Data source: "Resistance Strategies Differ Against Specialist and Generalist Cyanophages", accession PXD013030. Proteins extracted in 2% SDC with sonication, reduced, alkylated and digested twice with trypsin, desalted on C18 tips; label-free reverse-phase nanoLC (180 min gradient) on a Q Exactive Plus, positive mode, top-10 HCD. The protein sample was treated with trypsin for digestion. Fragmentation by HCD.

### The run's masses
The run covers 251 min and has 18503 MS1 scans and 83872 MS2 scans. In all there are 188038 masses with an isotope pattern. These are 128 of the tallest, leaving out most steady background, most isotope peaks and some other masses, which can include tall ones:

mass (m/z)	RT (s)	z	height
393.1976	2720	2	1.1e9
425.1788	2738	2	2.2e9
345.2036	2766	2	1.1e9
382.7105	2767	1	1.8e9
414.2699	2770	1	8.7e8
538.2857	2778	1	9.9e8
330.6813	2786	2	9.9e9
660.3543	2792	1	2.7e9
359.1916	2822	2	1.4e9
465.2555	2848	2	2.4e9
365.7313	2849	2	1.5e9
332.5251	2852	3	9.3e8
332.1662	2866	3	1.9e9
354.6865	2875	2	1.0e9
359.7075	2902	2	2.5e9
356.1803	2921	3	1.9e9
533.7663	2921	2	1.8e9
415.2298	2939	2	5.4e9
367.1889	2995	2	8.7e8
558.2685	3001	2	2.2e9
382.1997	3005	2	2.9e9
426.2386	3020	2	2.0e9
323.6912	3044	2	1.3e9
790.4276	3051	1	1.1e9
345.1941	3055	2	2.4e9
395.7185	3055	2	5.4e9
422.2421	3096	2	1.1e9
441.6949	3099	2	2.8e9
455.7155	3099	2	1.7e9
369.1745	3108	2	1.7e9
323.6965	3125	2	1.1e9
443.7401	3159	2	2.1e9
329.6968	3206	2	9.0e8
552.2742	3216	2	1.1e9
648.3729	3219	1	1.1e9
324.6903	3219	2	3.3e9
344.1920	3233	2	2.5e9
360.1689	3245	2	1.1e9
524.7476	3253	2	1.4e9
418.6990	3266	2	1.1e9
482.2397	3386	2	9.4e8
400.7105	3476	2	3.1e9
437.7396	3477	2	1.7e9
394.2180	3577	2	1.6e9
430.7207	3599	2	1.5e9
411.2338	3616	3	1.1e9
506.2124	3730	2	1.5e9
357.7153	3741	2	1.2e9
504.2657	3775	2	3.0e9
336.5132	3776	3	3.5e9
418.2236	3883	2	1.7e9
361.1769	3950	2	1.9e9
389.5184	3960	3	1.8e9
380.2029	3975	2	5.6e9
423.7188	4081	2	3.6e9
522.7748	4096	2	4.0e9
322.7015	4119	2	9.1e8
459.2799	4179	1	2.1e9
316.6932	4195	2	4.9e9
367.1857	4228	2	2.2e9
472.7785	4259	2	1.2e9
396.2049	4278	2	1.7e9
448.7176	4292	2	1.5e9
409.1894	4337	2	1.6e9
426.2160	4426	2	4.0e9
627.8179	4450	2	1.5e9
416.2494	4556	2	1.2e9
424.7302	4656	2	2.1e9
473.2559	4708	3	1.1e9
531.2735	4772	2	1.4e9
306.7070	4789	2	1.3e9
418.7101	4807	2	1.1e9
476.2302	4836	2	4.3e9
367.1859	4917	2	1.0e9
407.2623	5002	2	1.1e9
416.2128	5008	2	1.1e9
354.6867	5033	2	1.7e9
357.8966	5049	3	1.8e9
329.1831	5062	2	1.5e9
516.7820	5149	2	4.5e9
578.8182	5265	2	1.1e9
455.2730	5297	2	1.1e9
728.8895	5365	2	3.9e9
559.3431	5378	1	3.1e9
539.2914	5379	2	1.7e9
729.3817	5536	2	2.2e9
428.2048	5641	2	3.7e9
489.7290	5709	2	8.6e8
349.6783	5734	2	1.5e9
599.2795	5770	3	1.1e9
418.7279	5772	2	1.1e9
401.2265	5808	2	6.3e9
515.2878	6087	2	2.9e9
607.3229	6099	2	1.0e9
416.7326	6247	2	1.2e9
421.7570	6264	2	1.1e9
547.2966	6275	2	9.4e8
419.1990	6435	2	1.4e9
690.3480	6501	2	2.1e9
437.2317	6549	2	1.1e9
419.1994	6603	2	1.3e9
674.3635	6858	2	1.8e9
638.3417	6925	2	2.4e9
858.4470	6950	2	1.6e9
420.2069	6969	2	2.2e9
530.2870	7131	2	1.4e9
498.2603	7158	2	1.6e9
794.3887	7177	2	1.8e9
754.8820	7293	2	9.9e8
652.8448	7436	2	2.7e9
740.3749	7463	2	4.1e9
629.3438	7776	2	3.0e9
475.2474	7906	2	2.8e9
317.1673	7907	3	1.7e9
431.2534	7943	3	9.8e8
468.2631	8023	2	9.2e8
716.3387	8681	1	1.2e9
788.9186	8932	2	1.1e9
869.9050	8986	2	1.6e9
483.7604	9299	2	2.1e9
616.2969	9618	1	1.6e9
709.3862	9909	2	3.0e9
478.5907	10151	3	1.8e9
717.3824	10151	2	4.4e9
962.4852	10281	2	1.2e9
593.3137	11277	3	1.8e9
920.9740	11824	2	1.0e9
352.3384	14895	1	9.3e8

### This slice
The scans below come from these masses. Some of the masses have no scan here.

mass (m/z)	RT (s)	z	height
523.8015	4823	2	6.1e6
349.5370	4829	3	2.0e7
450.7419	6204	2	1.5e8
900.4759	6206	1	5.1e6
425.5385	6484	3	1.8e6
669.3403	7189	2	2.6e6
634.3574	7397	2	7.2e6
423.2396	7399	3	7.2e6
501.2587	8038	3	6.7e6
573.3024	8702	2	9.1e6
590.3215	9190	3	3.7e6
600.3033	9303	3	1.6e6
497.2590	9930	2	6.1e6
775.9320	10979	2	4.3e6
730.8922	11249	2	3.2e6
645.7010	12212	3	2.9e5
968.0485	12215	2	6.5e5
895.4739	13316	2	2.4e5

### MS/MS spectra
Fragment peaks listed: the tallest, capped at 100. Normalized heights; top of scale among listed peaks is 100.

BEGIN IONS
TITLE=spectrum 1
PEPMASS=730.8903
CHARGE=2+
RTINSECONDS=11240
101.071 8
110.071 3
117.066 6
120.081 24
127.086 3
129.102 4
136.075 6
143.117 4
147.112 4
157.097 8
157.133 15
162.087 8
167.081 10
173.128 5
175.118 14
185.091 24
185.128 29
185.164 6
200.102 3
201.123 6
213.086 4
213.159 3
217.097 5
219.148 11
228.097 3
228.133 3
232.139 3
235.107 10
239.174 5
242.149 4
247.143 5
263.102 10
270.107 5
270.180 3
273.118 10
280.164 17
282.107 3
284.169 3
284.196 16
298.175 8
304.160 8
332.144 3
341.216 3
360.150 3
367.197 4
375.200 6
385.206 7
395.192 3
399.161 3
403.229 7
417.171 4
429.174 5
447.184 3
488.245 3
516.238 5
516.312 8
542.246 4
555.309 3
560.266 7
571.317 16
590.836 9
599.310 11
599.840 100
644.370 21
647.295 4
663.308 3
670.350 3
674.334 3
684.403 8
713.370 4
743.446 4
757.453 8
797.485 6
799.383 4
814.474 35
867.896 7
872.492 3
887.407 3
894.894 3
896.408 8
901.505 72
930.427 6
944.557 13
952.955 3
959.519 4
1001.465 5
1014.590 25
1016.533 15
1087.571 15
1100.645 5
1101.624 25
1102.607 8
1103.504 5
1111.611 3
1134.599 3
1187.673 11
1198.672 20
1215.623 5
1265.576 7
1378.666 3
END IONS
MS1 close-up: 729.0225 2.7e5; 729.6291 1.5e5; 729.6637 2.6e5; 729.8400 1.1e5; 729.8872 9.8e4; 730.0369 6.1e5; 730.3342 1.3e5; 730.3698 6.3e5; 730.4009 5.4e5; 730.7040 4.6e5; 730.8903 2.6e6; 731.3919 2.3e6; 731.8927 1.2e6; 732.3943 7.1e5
Leading candidate: FDPSLSGLQLVER
Conf.: confident
Other possibilities: none close
Fragment assignments: y11++ at 599.840, y8 at 901.505, y7 at 814.474, y9 at 1014.590, y10 at 1101.624, int(PS) at 185.091, imm F at 120.081, y5 at 644.370, y11 at 1198.672, int(PSL-H2O) at 280.164, y1 at 175.118, b2 at 263.102, a2 at 235.107, int(PS-H2O) at 167.081, y11-H2O++ at 590.836, int(PS-CO) at 157.097, y4 at 516.312, int(PSL) at 298.175, y2 at 304.160, imm Q at 101.071, y6 at 757.453, int(PSLS) at 385.206, y3 at 403.229, b5 at 560.266, int(LV-CO) at 185.164, int(SL) at 201.123, b4-H2O at 429.174, int(SL-CO) at 173.128, int(DP) at 213.086, b6 at 647.295, int(LQ) at 242.149, b3 at 360.150, int(QLV) at 341.216, int(PSLSGL) at 555.309, int(LV) at 213.159, b4 at 447.184

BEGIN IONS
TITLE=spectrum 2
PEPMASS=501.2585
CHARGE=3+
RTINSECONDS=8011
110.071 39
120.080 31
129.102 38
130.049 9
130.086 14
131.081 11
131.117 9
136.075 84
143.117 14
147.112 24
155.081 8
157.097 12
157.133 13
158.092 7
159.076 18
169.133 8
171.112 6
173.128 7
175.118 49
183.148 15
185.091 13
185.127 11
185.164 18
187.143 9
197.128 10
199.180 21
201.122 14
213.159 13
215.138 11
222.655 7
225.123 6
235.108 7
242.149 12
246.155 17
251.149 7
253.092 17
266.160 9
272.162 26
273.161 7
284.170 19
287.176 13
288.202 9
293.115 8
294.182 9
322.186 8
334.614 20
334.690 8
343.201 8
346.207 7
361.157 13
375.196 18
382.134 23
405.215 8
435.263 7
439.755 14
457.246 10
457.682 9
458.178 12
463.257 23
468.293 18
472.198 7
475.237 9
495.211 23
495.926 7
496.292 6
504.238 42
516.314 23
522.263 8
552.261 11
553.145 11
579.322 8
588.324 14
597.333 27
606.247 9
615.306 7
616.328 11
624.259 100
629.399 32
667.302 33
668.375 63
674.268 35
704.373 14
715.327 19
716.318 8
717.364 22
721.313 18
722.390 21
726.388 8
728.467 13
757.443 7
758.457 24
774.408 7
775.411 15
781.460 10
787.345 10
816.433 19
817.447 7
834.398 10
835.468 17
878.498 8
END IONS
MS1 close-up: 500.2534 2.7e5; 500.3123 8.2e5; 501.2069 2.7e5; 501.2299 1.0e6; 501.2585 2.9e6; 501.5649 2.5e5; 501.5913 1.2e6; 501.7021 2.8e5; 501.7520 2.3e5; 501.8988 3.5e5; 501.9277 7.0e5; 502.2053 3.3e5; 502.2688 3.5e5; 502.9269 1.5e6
Leading candidate: DHEIEPLAEALHK
Conf.: confident
Other possibilities: none close
Fragment assignments: b5 at 624.259, y6 at 668.375, imm H at 110.071, y1-H2O at 129.102, y5 at 597.333, y1 at 147.112, b3 at 382.134, b4 at 495.211, y2 at 284.170, y4 at 468.293, b6 at 721.313, b2 at 253.092, y8++ at 439.755, y1-NH3 at 130.086, b6++ at 361.157, y11-H2O++ at 616.328, b7 at 834.398, y7 at 781.460, y2-H2O at 266.160, b5-H2O at 606.247, y8 at 878.498, y5-H2O at 579.322, int(ALH) at 322.186, y6++ at 334.690
Probable second peptide in the scan: SALVLGIAQK, 2+, precursor 500.31. Ions: b2 at 159.076, b3 at 272.162, y3 at 346.207, y5 at 516.314, y6 at 629.399, y7 at 728.467

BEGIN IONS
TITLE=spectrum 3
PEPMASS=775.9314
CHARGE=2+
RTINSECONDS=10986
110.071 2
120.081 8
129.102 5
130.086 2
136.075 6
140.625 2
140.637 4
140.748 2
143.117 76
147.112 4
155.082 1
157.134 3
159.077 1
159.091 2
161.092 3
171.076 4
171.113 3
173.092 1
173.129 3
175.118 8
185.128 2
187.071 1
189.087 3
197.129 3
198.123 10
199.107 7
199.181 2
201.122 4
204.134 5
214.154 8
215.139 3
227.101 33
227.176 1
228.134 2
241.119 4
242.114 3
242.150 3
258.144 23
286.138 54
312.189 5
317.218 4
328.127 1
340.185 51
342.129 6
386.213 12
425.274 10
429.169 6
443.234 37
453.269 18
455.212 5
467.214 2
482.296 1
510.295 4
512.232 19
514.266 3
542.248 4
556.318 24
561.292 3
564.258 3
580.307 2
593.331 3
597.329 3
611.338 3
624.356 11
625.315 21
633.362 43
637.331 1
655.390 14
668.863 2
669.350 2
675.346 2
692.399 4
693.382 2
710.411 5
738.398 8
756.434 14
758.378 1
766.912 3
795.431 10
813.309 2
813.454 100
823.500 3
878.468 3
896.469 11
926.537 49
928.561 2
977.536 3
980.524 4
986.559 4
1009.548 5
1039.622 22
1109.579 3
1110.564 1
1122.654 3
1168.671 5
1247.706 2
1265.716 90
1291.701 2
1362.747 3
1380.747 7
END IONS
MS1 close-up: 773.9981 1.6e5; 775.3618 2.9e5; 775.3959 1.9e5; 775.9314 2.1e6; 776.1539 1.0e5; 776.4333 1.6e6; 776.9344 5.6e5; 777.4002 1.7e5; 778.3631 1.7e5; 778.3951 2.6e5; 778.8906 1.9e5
Leading candidate: [+57.0215]-IDPELIGTVIGPGGR
Conf.: fairly confident
Other possibilities: none close
Fragment assignments: y9 at 813.454, y13 at 1265.716, a1 at 143.117, b2 at 286.138, int(PEL) at 340.185, y10 at 926.537, y13++ at 633.362, y5 at 443.234, int(PE) at 227.101, y6 at 556.318, a2 at 258.144, y11 at 1039.622, b5 at 625.315, b4 at 512.232, int(PELI) at 453.269, y8 at 756.434, y7 at 655.390, y4 at 386.213, y13-H2O++ at 624.356, b8 at 896.469, y1 at 175.118, b6 at 738.398, y14 at 1380.747, int(PE-CO) at 199.107, int(DPE) at 342.129, int(DPEL) at 455.212, y12 at 1168.671, a6 at 710.411, int(TV) at 201.122, b1 at 171.113, int(TV-CO) at 173.129, int(PELIGT) at 611.338, int(LI-CO) at 199.181, y13-H2O at 1247.706, int(GT) at 159.077, int(GP) at 155.082, int(LI) at 227.176

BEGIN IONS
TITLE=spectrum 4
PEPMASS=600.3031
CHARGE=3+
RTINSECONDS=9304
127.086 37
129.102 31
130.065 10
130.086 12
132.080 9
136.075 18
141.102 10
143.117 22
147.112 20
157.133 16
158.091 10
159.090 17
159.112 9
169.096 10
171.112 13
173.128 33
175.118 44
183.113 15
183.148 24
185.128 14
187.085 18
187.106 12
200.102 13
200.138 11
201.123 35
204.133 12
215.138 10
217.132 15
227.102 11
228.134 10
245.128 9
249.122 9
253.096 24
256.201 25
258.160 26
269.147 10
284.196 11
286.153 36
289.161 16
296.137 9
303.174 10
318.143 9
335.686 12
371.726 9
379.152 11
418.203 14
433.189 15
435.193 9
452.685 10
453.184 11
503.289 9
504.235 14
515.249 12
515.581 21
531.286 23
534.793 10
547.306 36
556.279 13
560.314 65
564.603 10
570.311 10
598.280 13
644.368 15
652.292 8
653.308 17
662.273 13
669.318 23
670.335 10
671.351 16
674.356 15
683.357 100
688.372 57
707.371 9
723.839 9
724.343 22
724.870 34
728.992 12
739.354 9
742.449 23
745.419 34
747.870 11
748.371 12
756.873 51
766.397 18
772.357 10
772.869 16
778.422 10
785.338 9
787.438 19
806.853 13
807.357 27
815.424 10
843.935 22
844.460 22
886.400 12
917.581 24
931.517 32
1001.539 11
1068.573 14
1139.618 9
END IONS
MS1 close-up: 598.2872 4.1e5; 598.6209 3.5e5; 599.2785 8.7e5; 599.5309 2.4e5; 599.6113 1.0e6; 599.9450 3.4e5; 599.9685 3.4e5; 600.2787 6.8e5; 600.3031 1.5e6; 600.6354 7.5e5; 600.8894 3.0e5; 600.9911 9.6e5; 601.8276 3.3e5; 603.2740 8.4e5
Leading candidate: VWM[+15.9949]PEAHSVTLLEGGR isolated at M+1
Conf.: confident
Other possibilities: none close
Fragment assignments: y13++ at 683.357, y14++ at 756.873, y1 at 175.118, b2 at 286.153, y7 at 745.419, y9 at 931.517, a2 at 258.160, y5 at 531.286, imm W at 159.090, y3 at 289.161, y13-H2O++ at 674.356, b3 at 433.189, y6 at 644.368, y4 at 418.203, y10 at 1068.573, y14-H2O++ M+1 at 748.371, y14-H2O++ at 747.870, y10++ at 534.793, y11++ at 570.311, y1-NH3 at 158.091, y11 at 1139.618

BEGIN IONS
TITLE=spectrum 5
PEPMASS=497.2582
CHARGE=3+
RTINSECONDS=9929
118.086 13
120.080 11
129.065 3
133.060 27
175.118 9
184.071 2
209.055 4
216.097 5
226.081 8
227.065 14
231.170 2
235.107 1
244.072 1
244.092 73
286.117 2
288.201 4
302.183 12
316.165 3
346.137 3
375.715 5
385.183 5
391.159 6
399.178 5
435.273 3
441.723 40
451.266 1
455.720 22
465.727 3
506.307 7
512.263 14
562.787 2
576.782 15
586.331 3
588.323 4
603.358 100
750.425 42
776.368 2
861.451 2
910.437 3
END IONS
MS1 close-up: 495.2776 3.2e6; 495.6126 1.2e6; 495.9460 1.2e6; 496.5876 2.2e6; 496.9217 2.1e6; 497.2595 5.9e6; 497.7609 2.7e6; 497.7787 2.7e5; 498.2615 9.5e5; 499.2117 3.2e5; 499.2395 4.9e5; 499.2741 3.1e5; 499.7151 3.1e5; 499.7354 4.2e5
Leading candidate: no peptide assigned

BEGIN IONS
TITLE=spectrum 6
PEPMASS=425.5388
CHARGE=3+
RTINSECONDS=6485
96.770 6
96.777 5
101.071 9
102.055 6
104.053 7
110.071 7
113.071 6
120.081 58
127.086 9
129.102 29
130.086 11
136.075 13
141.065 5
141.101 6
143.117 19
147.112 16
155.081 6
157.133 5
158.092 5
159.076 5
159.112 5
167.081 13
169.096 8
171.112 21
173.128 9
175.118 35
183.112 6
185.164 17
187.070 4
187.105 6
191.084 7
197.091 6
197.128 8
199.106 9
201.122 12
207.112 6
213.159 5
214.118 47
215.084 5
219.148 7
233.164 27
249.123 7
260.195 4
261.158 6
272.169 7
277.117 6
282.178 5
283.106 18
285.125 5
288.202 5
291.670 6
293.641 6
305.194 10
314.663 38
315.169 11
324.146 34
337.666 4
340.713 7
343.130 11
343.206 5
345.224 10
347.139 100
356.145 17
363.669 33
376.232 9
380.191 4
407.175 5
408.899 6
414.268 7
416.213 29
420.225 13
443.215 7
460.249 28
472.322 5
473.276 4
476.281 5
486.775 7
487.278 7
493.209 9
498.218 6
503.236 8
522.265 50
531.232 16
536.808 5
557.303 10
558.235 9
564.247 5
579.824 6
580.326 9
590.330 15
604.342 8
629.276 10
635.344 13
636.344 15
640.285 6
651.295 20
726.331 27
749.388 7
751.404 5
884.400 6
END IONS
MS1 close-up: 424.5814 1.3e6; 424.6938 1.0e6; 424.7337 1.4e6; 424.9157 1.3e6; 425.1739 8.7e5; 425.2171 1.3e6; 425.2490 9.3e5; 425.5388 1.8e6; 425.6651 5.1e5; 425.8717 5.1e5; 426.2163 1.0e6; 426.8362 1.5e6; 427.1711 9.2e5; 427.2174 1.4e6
Leading candidate: LFEGTPADMHR isolated at M+1
Conf.: fairly confident
Other possibilities: none close
Fragment assignments: imm F at 120.081, y1 at 175.118, y6++ at 363.669, a2 at 233.164, y6 at 726.331, y5 at 629.276, y4 at 558.235, imm H at 110.071, y3 at 443.215, imm M at 104.053, y8 at 884.400, imm E at 102.055, y9-H2O++ at 498.218, b2 at 261.158, y1-NH3 at 158.092

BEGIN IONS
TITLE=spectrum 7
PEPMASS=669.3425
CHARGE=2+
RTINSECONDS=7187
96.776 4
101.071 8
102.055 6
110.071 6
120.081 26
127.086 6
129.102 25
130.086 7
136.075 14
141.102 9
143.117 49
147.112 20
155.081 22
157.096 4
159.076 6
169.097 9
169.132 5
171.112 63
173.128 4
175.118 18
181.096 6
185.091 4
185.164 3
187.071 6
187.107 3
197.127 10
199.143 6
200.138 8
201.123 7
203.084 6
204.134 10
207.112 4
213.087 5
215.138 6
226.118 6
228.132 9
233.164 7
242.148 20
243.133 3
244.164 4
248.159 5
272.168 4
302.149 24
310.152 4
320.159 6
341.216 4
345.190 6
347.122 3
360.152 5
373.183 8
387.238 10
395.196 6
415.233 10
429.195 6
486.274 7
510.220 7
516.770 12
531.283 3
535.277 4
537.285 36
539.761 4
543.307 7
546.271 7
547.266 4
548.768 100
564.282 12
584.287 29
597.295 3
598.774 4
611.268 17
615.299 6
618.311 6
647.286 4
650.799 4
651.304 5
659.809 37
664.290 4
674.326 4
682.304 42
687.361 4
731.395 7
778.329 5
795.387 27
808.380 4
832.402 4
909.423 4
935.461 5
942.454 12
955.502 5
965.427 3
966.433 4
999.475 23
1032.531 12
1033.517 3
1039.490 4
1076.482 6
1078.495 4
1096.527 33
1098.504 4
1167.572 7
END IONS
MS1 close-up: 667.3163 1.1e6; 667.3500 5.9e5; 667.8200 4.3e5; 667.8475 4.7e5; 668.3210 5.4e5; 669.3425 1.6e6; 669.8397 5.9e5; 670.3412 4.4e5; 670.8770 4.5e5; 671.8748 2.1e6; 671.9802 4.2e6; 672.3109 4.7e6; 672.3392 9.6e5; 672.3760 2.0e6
Leading candidate: AVAPGFIATDM[+15.9949]TK
Conf.: confident
Other possibilities: none close
Fragment assignments: y10++ at 548.768, b2 at 171.112, a2 at 143.117, y6 at 682.304, y10 at 1096.527, y11++ at 584.287, y7 at 795.387, imm F at 120.081, y1-H2O at 129.102, int(PGF) at 302.149, y9 at 999.475, int(PG) at 155.081, b3 at 242.148, y1 at 147.112, y5 at 611.268, y10-CH4SO++ at 516.770, y8 at 942.454, y10-CH4SO at 1032.531, int(PGFI) at 415.233, int(AP) at 169.097, int(AP-CO) at 141.102, int(APGF) at 373.183, y11 at 1167.572, y1-NH3 at 130.086, y4 at 510.220, y7-CH4SO at 731.395, int(PG-CO) at 127.086, y3 at 395.196, int(APG) at 226.118, y2 at 248.159, y6-H2O at 664.290, y5-CH4SO at 547.266, y10-H2O++ at 539.761

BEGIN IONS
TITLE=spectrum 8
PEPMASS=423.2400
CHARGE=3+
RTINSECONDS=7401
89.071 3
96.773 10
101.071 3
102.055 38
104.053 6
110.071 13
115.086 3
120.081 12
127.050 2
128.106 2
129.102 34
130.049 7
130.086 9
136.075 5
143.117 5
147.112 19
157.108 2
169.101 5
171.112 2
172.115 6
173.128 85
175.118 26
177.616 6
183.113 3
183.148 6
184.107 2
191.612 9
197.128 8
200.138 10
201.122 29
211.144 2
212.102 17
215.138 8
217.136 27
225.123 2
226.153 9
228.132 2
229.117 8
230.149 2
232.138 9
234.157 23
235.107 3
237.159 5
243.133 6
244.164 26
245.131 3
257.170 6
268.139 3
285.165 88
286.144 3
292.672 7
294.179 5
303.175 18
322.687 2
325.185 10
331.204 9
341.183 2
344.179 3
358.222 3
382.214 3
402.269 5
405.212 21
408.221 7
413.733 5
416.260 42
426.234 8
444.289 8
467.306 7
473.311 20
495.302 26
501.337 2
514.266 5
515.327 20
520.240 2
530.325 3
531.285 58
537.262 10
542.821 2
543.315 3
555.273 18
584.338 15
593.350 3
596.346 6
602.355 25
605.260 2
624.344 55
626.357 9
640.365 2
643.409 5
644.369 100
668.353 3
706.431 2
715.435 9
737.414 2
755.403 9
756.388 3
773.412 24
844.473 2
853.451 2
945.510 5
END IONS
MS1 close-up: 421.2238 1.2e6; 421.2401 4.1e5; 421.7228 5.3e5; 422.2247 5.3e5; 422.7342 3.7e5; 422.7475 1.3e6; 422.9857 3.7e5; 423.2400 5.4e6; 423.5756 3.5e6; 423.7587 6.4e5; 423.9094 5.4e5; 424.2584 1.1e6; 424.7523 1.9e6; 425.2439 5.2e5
Leading candidate: RQPLELDLQR
Conf.: confident
Other possibilities: none close
Fragment assignments: y5 at 644.369, b2 at 285.165, y4 at 531.285, b5 at 624.344, y3 at 416.260, imm E at 102.055, y1 at 175.118, b4 at 495.302, y6 at 773.412, y2 at 303.175, y5-H2O at 626.357, b3++ at 191.612, y6-H2O at 755.403, a4 at 467.306, a5 at 596.346, a2 at 257.170, b3 at 382.214, imm Q at 101.071, b2-NH3 at 268.139, y6-NH3 at 756.388, y5++ at 322.687, y1-H2O at 157.108

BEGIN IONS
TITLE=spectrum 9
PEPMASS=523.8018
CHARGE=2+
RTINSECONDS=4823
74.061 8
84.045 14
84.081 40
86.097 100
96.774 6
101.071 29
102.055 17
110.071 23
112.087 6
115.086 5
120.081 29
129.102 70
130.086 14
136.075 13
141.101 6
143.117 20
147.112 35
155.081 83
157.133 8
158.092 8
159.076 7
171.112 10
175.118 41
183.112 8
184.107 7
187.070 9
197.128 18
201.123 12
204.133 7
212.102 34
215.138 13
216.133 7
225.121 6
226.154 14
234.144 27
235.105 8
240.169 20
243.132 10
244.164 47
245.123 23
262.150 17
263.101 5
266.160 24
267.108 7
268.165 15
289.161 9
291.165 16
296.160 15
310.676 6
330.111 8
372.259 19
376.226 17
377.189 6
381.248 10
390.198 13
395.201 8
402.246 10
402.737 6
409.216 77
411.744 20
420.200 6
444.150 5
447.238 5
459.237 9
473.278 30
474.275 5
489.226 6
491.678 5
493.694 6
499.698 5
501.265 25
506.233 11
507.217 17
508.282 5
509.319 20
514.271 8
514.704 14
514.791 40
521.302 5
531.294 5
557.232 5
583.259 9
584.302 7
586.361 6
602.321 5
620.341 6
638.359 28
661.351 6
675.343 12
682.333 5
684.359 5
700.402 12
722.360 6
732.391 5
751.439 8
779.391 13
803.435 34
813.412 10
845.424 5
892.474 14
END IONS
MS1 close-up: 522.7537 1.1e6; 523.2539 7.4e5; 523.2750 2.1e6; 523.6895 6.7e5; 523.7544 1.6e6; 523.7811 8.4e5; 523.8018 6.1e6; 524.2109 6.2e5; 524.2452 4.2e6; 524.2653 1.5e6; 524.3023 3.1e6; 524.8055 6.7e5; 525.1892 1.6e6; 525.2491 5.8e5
Leading candidate: [-17.0265]-QLALEHKPK
Conf.: confident
Other possibilities: none close
Fragment assignments: imm L/I at 86.097, y1-H2O at 129.102, y2 at 244.164, imm K-NH3 at 84.081, precursor-H2O++ at 514.791, y1 at 147.112, b7 at 803.435, imm Q at 101.071, y5 at 638.359, imm H at 110.071, y4 at 509.319, y7++ at 411.744, y3 at 372.259, a2 at 197.128, imm E at 102.055, y6++ at 376.226, b3 at 296.160, a3 at 268.165, a1 at 84.045, y1-NH3 at 130.086, y2-H2O at 226.154, b6 at 675.343, int(EHK) at 395.201, y6 at 751.439, y7-H2O++ at 402.737, b2 at 225.121, y5-H2O++ at 310.676, int(EHK-H2O) at 377.189, int(LEHK) at 508.282

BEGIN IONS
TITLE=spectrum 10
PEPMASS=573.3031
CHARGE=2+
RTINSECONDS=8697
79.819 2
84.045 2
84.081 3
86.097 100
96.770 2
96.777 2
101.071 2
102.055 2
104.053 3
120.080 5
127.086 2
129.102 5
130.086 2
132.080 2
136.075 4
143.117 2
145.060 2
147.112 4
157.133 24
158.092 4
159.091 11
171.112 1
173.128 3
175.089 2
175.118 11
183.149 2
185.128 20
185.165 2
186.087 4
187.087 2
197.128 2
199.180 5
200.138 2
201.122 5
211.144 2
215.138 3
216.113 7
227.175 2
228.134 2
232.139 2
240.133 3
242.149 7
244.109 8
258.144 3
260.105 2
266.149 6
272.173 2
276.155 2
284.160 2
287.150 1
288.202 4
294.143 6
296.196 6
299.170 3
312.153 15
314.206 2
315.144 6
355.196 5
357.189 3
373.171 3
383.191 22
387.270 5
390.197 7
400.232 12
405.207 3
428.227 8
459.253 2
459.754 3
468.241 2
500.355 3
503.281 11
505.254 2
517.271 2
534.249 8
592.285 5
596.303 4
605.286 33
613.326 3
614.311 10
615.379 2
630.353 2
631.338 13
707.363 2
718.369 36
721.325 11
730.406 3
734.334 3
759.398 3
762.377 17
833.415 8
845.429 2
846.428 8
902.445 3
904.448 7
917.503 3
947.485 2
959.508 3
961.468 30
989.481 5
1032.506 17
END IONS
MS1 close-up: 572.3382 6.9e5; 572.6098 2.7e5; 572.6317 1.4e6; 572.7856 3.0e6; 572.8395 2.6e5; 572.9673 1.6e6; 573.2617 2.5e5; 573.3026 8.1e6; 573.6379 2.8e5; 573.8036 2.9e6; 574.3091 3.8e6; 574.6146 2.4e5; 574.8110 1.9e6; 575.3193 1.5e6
Leading candidate: IAGWLAETER
Conf.: fairly confident
Other possibilities: none close
Fragment assignments: imm L/I at 86.097, y6 at 718.369, y5 at 605.286, y8 at 961.468, a2 at 157.133, b2 at 185.128, y9 at 1032.506, a4 at 400.232, y1 at 175.118, imm W at 159.091, int(GW) at 244.109, b4 at 428.227, y4 at 534.249, b3 at 242.149, y7 at 904.448, int(GW-CO) at 216.113, int(AGW) at 315.144, y5-H2O++ at 294.143, y1-NH3 at 158.092, y3 at 405.207, int(GWL) at 357.189, imm E-H2O at 84.045, imm E at 102.055

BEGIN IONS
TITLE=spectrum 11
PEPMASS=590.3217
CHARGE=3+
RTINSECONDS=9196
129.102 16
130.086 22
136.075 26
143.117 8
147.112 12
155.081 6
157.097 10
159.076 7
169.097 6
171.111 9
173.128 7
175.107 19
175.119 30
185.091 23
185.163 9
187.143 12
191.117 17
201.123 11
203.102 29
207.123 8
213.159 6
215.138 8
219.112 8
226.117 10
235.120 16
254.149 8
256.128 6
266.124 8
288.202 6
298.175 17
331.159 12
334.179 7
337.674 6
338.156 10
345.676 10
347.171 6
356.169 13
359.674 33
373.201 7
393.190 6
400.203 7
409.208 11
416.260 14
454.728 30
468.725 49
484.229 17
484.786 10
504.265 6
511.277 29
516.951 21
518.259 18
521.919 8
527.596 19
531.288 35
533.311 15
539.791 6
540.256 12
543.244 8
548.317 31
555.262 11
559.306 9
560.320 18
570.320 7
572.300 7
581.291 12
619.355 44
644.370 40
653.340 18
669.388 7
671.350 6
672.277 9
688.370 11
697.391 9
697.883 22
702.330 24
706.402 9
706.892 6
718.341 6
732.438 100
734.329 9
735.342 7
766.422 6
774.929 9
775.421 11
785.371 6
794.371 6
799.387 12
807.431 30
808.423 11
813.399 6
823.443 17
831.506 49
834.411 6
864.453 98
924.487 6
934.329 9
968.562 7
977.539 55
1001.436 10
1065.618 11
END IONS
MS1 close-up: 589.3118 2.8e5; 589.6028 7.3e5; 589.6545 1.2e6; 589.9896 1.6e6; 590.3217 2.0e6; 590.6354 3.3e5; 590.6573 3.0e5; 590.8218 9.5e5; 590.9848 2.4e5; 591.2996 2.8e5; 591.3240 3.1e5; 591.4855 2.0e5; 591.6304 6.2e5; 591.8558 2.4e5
Leading candidate: AFHQAFPHVIAPLYR isolated at M+2
Conf.: confident
Other possibilities: none close
Fragment assignments: y6 at 732.438, y7 at 831.506, b8++ at 468.725, y5 at 619.355, y4-NH3 at 531.288, y4 at 548.317, y1 at 175.119, imm Y at 136.075, b6 at 702.330, y12-NH3++ at 697.883, y13+++ at 516.951, b9++ at 518.259, a2 at 191.117, b4 at 484.229, y9++ at 533.311, y7++ at 416.260, b3 at 356.169, b7 at 799.387, y9 at 1065.618, b5 at 555.262, y8++ at 484.786, b3-H2O at 338.156, y12++ at 706.402, y13++ at 774.929, b2 at 219.112, y8 at 968.562, int(QAF) at 347.171

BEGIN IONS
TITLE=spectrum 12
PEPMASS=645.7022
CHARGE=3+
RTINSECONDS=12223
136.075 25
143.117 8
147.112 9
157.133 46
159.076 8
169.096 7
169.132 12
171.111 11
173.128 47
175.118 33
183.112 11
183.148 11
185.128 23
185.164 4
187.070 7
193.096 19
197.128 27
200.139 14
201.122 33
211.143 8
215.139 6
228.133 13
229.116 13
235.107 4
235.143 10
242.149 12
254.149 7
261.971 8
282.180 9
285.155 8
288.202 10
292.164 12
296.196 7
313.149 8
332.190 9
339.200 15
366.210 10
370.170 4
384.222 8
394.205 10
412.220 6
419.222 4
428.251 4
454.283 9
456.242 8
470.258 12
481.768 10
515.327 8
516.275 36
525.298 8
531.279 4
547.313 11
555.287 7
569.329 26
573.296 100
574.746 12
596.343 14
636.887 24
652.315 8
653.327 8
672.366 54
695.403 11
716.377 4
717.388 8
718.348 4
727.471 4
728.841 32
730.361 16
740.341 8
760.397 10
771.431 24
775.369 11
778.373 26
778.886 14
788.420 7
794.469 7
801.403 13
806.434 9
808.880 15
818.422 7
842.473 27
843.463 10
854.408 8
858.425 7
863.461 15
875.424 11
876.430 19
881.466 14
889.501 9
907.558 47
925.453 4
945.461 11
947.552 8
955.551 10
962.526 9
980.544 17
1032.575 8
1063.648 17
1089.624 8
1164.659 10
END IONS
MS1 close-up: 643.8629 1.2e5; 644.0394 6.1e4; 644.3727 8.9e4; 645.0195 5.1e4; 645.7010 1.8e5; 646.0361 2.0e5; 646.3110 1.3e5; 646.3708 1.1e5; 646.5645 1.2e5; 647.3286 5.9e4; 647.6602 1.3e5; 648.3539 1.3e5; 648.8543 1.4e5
Leading candidate: LDLQVPAGSVLAVVGPSGAGK
Conf.: confident
Other possibilities: none close
Fragment assignments: y7 at 573.296, y8 at 672.366, y6 at 516.275, a2 at 201.122, y10 at 842.473, b5 at 569.329, y9 at 771.431, b10 at 980.544, b9-H2O at 863.461, b9 at 881.466, b2 at 229.116, b4 at 470.258, b12 at 1164.659, y11 at 955.551, b10-H2O at 962.526, y4 at 332.190, y1 at 147.112, int(PAGSVL) at 525.298, int(PAGS) at 313.149, int(DLQV) at 456.242, int(VGP) at 254.149, y7-H2O at 555.287, int(PAGSV) at 412.220, int(PSGAG) at 370.170, y5 at 419.222

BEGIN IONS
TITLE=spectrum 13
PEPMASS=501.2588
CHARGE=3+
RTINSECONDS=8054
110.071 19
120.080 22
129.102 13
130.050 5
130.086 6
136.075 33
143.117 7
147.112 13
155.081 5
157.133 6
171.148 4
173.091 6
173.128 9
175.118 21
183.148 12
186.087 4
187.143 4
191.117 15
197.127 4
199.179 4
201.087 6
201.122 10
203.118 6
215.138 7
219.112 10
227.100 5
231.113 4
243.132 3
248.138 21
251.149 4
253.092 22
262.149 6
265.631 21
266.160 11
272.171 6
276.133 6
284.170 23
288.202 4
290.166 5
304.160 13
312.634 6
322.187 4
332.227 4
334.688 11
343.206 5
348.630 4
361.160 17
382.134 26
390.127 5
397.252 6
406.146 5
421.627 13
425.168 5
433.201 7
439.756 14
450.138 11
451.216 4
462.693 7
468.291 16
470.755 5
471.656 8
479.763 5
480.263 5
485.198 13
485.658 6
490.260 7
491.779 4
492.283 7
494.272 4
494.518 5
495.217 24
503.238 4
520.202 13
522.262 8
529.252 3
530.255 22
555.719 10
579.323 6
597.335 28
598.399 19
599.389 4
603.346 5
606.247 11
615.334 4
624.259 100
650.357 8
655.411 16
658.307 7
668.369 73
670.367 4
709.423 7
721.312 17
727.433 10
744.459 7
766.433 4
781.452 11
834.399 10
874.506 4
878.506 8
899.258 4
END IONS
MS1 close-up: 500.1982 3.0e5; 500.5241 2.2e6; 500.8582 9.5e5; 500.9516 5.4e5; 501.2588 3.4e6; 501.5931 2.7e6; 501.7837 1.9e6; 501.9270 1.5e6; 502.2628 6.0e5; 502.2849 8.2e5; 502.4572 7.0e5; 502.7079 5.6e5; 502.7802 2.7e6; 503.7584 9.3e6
Same precursor as scan 2. Shared peaks include that scan's y2, y4, y5, y6, y6++, y7, y8 and y8++.
Leading candidate: DHEIEPLAEALHK
Conf.: confident
Other possibilities: none close
Fragment assignments: b5 at 624.259, y6 at 668.369, y5 at 597.335, b3 at 382.134, b4 at 495.217, y2 at 284.170, b2 at 253.092, imm H at 110.071, b6 at 721.312, b6++ at 361.160, y4 at 468.291, y8++ at 439.756, y1 at 147.112, y1-H2O at 129.102, y7 at 781.452, y6++ at 334.688, y2-H2O at 266.160, b5-H2O at 606.247, b7 at 834.399, y8 at 878.506, y6-H2O at 650.357, int(EI-CO) at 215.138, y5-H2O at 579.323, int(AE-CO) at 173.091, y3 at 397.252, int(AE) at 201.087, y1-NH3 at 130.086, b5++ at 312.634, y5-H2O++ at 290.166, int(EP) at 227.100, int(ALH) at 322.187, int(LH) at 251.149, int(EI) at 243.132

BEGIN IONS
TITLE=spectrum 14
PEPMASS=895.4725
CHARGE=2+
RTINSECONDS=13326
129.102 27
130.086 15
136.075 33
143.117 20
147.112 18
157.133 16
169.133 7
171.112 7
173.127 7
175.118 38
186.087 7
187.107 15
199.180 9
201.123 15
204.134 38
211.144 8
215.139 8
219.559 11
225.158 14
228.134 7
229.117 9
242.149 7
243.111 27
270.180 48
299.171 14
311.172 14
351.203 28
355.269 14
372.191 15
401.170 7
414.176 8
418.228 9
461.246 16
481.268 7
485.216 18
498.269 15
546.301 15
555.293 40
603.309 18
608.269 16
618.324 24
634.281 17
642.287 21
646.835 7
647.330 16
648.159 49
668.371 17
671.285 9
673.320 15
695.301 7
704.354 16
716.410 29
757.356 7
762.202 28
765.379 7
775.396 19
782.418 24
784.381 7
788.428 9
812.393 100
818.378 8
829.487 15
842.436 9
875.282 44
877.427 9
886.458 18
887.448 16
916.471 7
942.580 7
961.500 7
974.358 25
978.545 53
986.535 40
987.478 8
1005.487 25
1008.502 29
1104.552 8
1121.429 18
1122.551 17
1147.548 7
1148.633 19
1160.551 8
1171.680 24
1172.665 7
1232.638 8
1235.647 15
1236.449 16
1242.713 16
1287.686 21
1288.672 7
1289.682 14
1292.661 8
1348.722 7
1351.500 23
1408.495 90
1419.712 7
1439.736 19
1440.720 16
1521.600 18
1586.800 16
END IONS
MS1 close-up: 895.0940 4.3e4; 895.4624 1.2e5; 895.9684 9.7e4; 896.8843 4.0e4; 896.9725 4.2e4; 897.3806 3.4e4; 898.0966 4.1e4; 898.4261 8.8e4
Leading candidate: unknown

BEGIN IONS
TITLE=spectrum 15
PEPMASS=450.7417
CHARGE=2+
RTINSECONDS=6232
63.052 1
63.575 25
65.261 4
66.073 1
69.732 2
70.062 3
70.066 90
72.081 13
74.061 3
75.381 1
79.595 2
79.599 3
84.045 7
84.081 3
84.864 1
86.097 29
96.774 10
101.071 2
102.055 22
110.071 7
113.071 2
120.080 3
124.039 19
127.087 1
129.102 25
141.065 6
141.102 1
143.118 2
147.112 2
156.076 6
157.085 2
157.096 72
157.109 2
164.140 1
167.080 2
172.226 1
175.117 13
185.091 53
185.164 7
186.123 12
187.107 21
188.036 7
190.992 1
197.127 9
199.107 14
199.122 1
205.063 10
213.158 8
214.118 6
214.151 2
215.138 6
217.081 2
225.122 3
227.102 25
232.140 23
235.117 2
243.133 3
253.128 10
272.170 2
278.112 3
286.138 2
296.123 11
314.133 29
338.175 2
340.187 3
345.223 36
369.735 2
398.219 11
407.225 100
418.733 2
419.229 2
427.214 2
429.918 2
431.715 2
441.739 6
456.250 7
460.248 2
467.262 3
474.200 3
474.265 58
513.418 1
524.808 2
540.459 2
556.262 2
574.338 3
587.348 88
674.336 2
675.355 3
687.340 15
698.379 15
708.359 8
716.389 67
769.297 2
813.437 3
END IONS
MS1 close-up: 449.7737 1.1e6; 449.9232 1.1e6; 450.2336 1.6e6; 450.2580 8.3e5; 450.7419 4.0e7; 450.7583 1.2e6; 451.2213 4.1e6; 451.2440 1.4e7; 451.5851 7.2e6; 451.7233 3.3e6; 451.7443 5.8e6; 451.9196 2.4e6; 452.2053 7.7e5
Leading candidate: SPELEIGR
Conf.: confident
Other possibilities: none close
Fragment assignments: y7++ at 407.225, imm P at 70.066, y5 at 587.348, a2 at 157.096, y6 at 716.389, y4 at 474.265, b2 at 185.091, y3 at 345.223, imm L/I at 86.097, b3 at 314.133, int(PE) at 227.102, y2 at 232.140, imm E at 102.055, y6-H2O at 698.379, int(PE-CO) at 199.107, y1 at 175.117, y7-H2O++ at 398.219, b3-H2O at 296.123, b7-H2O at 708.359, imm E-H2O at 84.045, y4-H2O at 456.250, precursor-H2O++ at 441.739, int(EL-CO) at 215.138, int(EL-H2O) at 225.122, int(EL) at 243.133, int(PEL) at 340.187, y7 at 813.437, b4 at 427.214, y1-H2O at 157.109, b2-H2O at 167.080, a3 at 286.138, b5 at 556.262

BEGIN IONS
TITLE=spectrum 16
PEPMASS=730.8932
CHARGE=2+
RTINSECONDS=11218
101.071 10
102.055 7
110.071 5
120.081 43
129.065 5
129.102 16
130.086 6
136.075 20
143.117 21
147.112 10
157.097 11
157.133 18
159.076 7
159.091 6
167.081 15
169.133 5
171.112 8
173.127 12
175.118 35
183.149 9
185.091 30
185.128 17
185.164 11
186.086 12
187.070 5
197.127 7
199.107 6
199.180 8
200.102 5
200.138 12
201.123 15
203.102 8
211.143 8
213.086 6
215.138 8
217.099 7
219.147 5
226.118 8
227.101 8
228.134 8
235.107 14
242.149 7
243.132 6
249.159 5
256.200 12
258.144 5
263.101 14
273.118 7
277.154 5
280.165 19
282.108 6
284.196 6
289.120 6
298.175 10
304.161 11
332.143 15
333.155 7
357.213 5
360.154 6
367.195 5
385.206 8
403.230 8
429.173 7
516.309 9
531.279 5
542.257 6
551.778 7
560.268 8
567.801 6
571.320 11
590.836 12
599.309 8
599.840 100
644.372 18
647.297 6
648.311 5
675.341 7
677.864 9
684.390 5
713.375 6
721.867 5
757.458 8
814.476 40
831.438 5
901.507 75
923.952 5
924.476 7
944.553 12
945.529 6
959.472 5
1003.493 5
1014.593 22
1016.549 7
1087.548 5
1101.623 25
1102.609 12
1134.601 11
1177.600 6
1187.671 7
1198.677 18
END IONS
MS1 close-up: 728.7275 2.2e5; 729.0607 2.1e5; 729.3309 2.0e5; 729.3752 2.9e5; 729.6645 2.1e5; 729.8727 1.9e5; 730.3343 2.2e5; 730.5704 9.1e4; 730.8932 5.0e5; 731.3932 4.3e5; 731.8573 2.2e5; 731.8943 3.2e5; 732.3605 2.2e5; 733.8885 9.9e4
The same precursor as scan 1 and at about the same time. The peaks in common include that scan's y5, y6, y7, y8, y9, y10, y11 and y11++.
Leading candidate: FDPSLSGLQLVER
Conf.: confident
Other possibilities: none close
Fragment assignments: y11++ at 599.840, y8 at 901.507, imm F at 120.081, y7 at 814.476, y1 at 175.118, int(PS) at 185.091, y10 at 1101.623, y9 at 1014.593, int(GL-CO) at 143.117, int(PSL-H2O) at 280.165, y5 at 644.372, y11 at 1198.677, int(SL) at 201.123, int(PS-H2O) at 167.081, a2 at 235.107, b2 at 263.101, y11-H2O++ at 590.836, int(SL-CO) at 173.127, int(PS-CO) at 157.097, y2 at 304.161, imm Q at 101.071, int(PSL) at 298.175, y4 at 516.309, y3 at 403.230, int(PSLS) at 385.206, b5 at 560.268, y6 at 757.458, int(GL) at 171.112, int(LQ) at 242.149, imm E at 102.055, b4-H2O at 429.173, b6 at 647.297, b3 at 360.154, b5-H2O at 542.257, int(DP) at 213.086, int(LSG) at 258.144

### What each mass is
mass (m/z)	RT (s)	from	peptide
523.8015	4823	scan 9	[-17.0265]-QLALEHKPK
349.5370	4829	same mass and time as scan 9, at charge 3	[-17.0265]-QLALEHKPK
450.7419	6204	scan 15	SPELEIGR
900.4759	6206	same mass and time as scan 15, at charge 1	SPELEIGR
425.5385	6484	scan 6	LFEGTPADMHR isolated at M+1
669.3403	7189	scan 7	AVAPGFIATDM[+15.9949]TK
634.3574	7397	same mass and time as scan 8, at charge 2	RQPLELDLQR
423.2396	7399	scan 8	RQPLELDLQR
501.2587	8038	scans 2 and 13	DHEIEPLAEALHK
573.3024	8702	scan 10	IAGWLAETER
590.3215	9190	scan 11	AFHQAFPHVIAPLYR isolated at M+2
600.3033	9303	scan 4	VWM[+15.9949]PEAHSVTLLEGGR isolated at M+1
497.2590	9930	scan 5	no label
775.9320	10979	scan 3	[+57.0215]-IDPELIGTVIGPGGR
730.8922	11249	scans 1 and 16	FDPSLSGLQLVER
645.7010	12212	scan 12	LDLQVPAGSVLAVVGPSGAGK
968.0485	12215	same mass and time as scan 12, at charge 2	LDLQVPAGSVLAVVGPSGAGK
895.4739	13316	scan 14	no label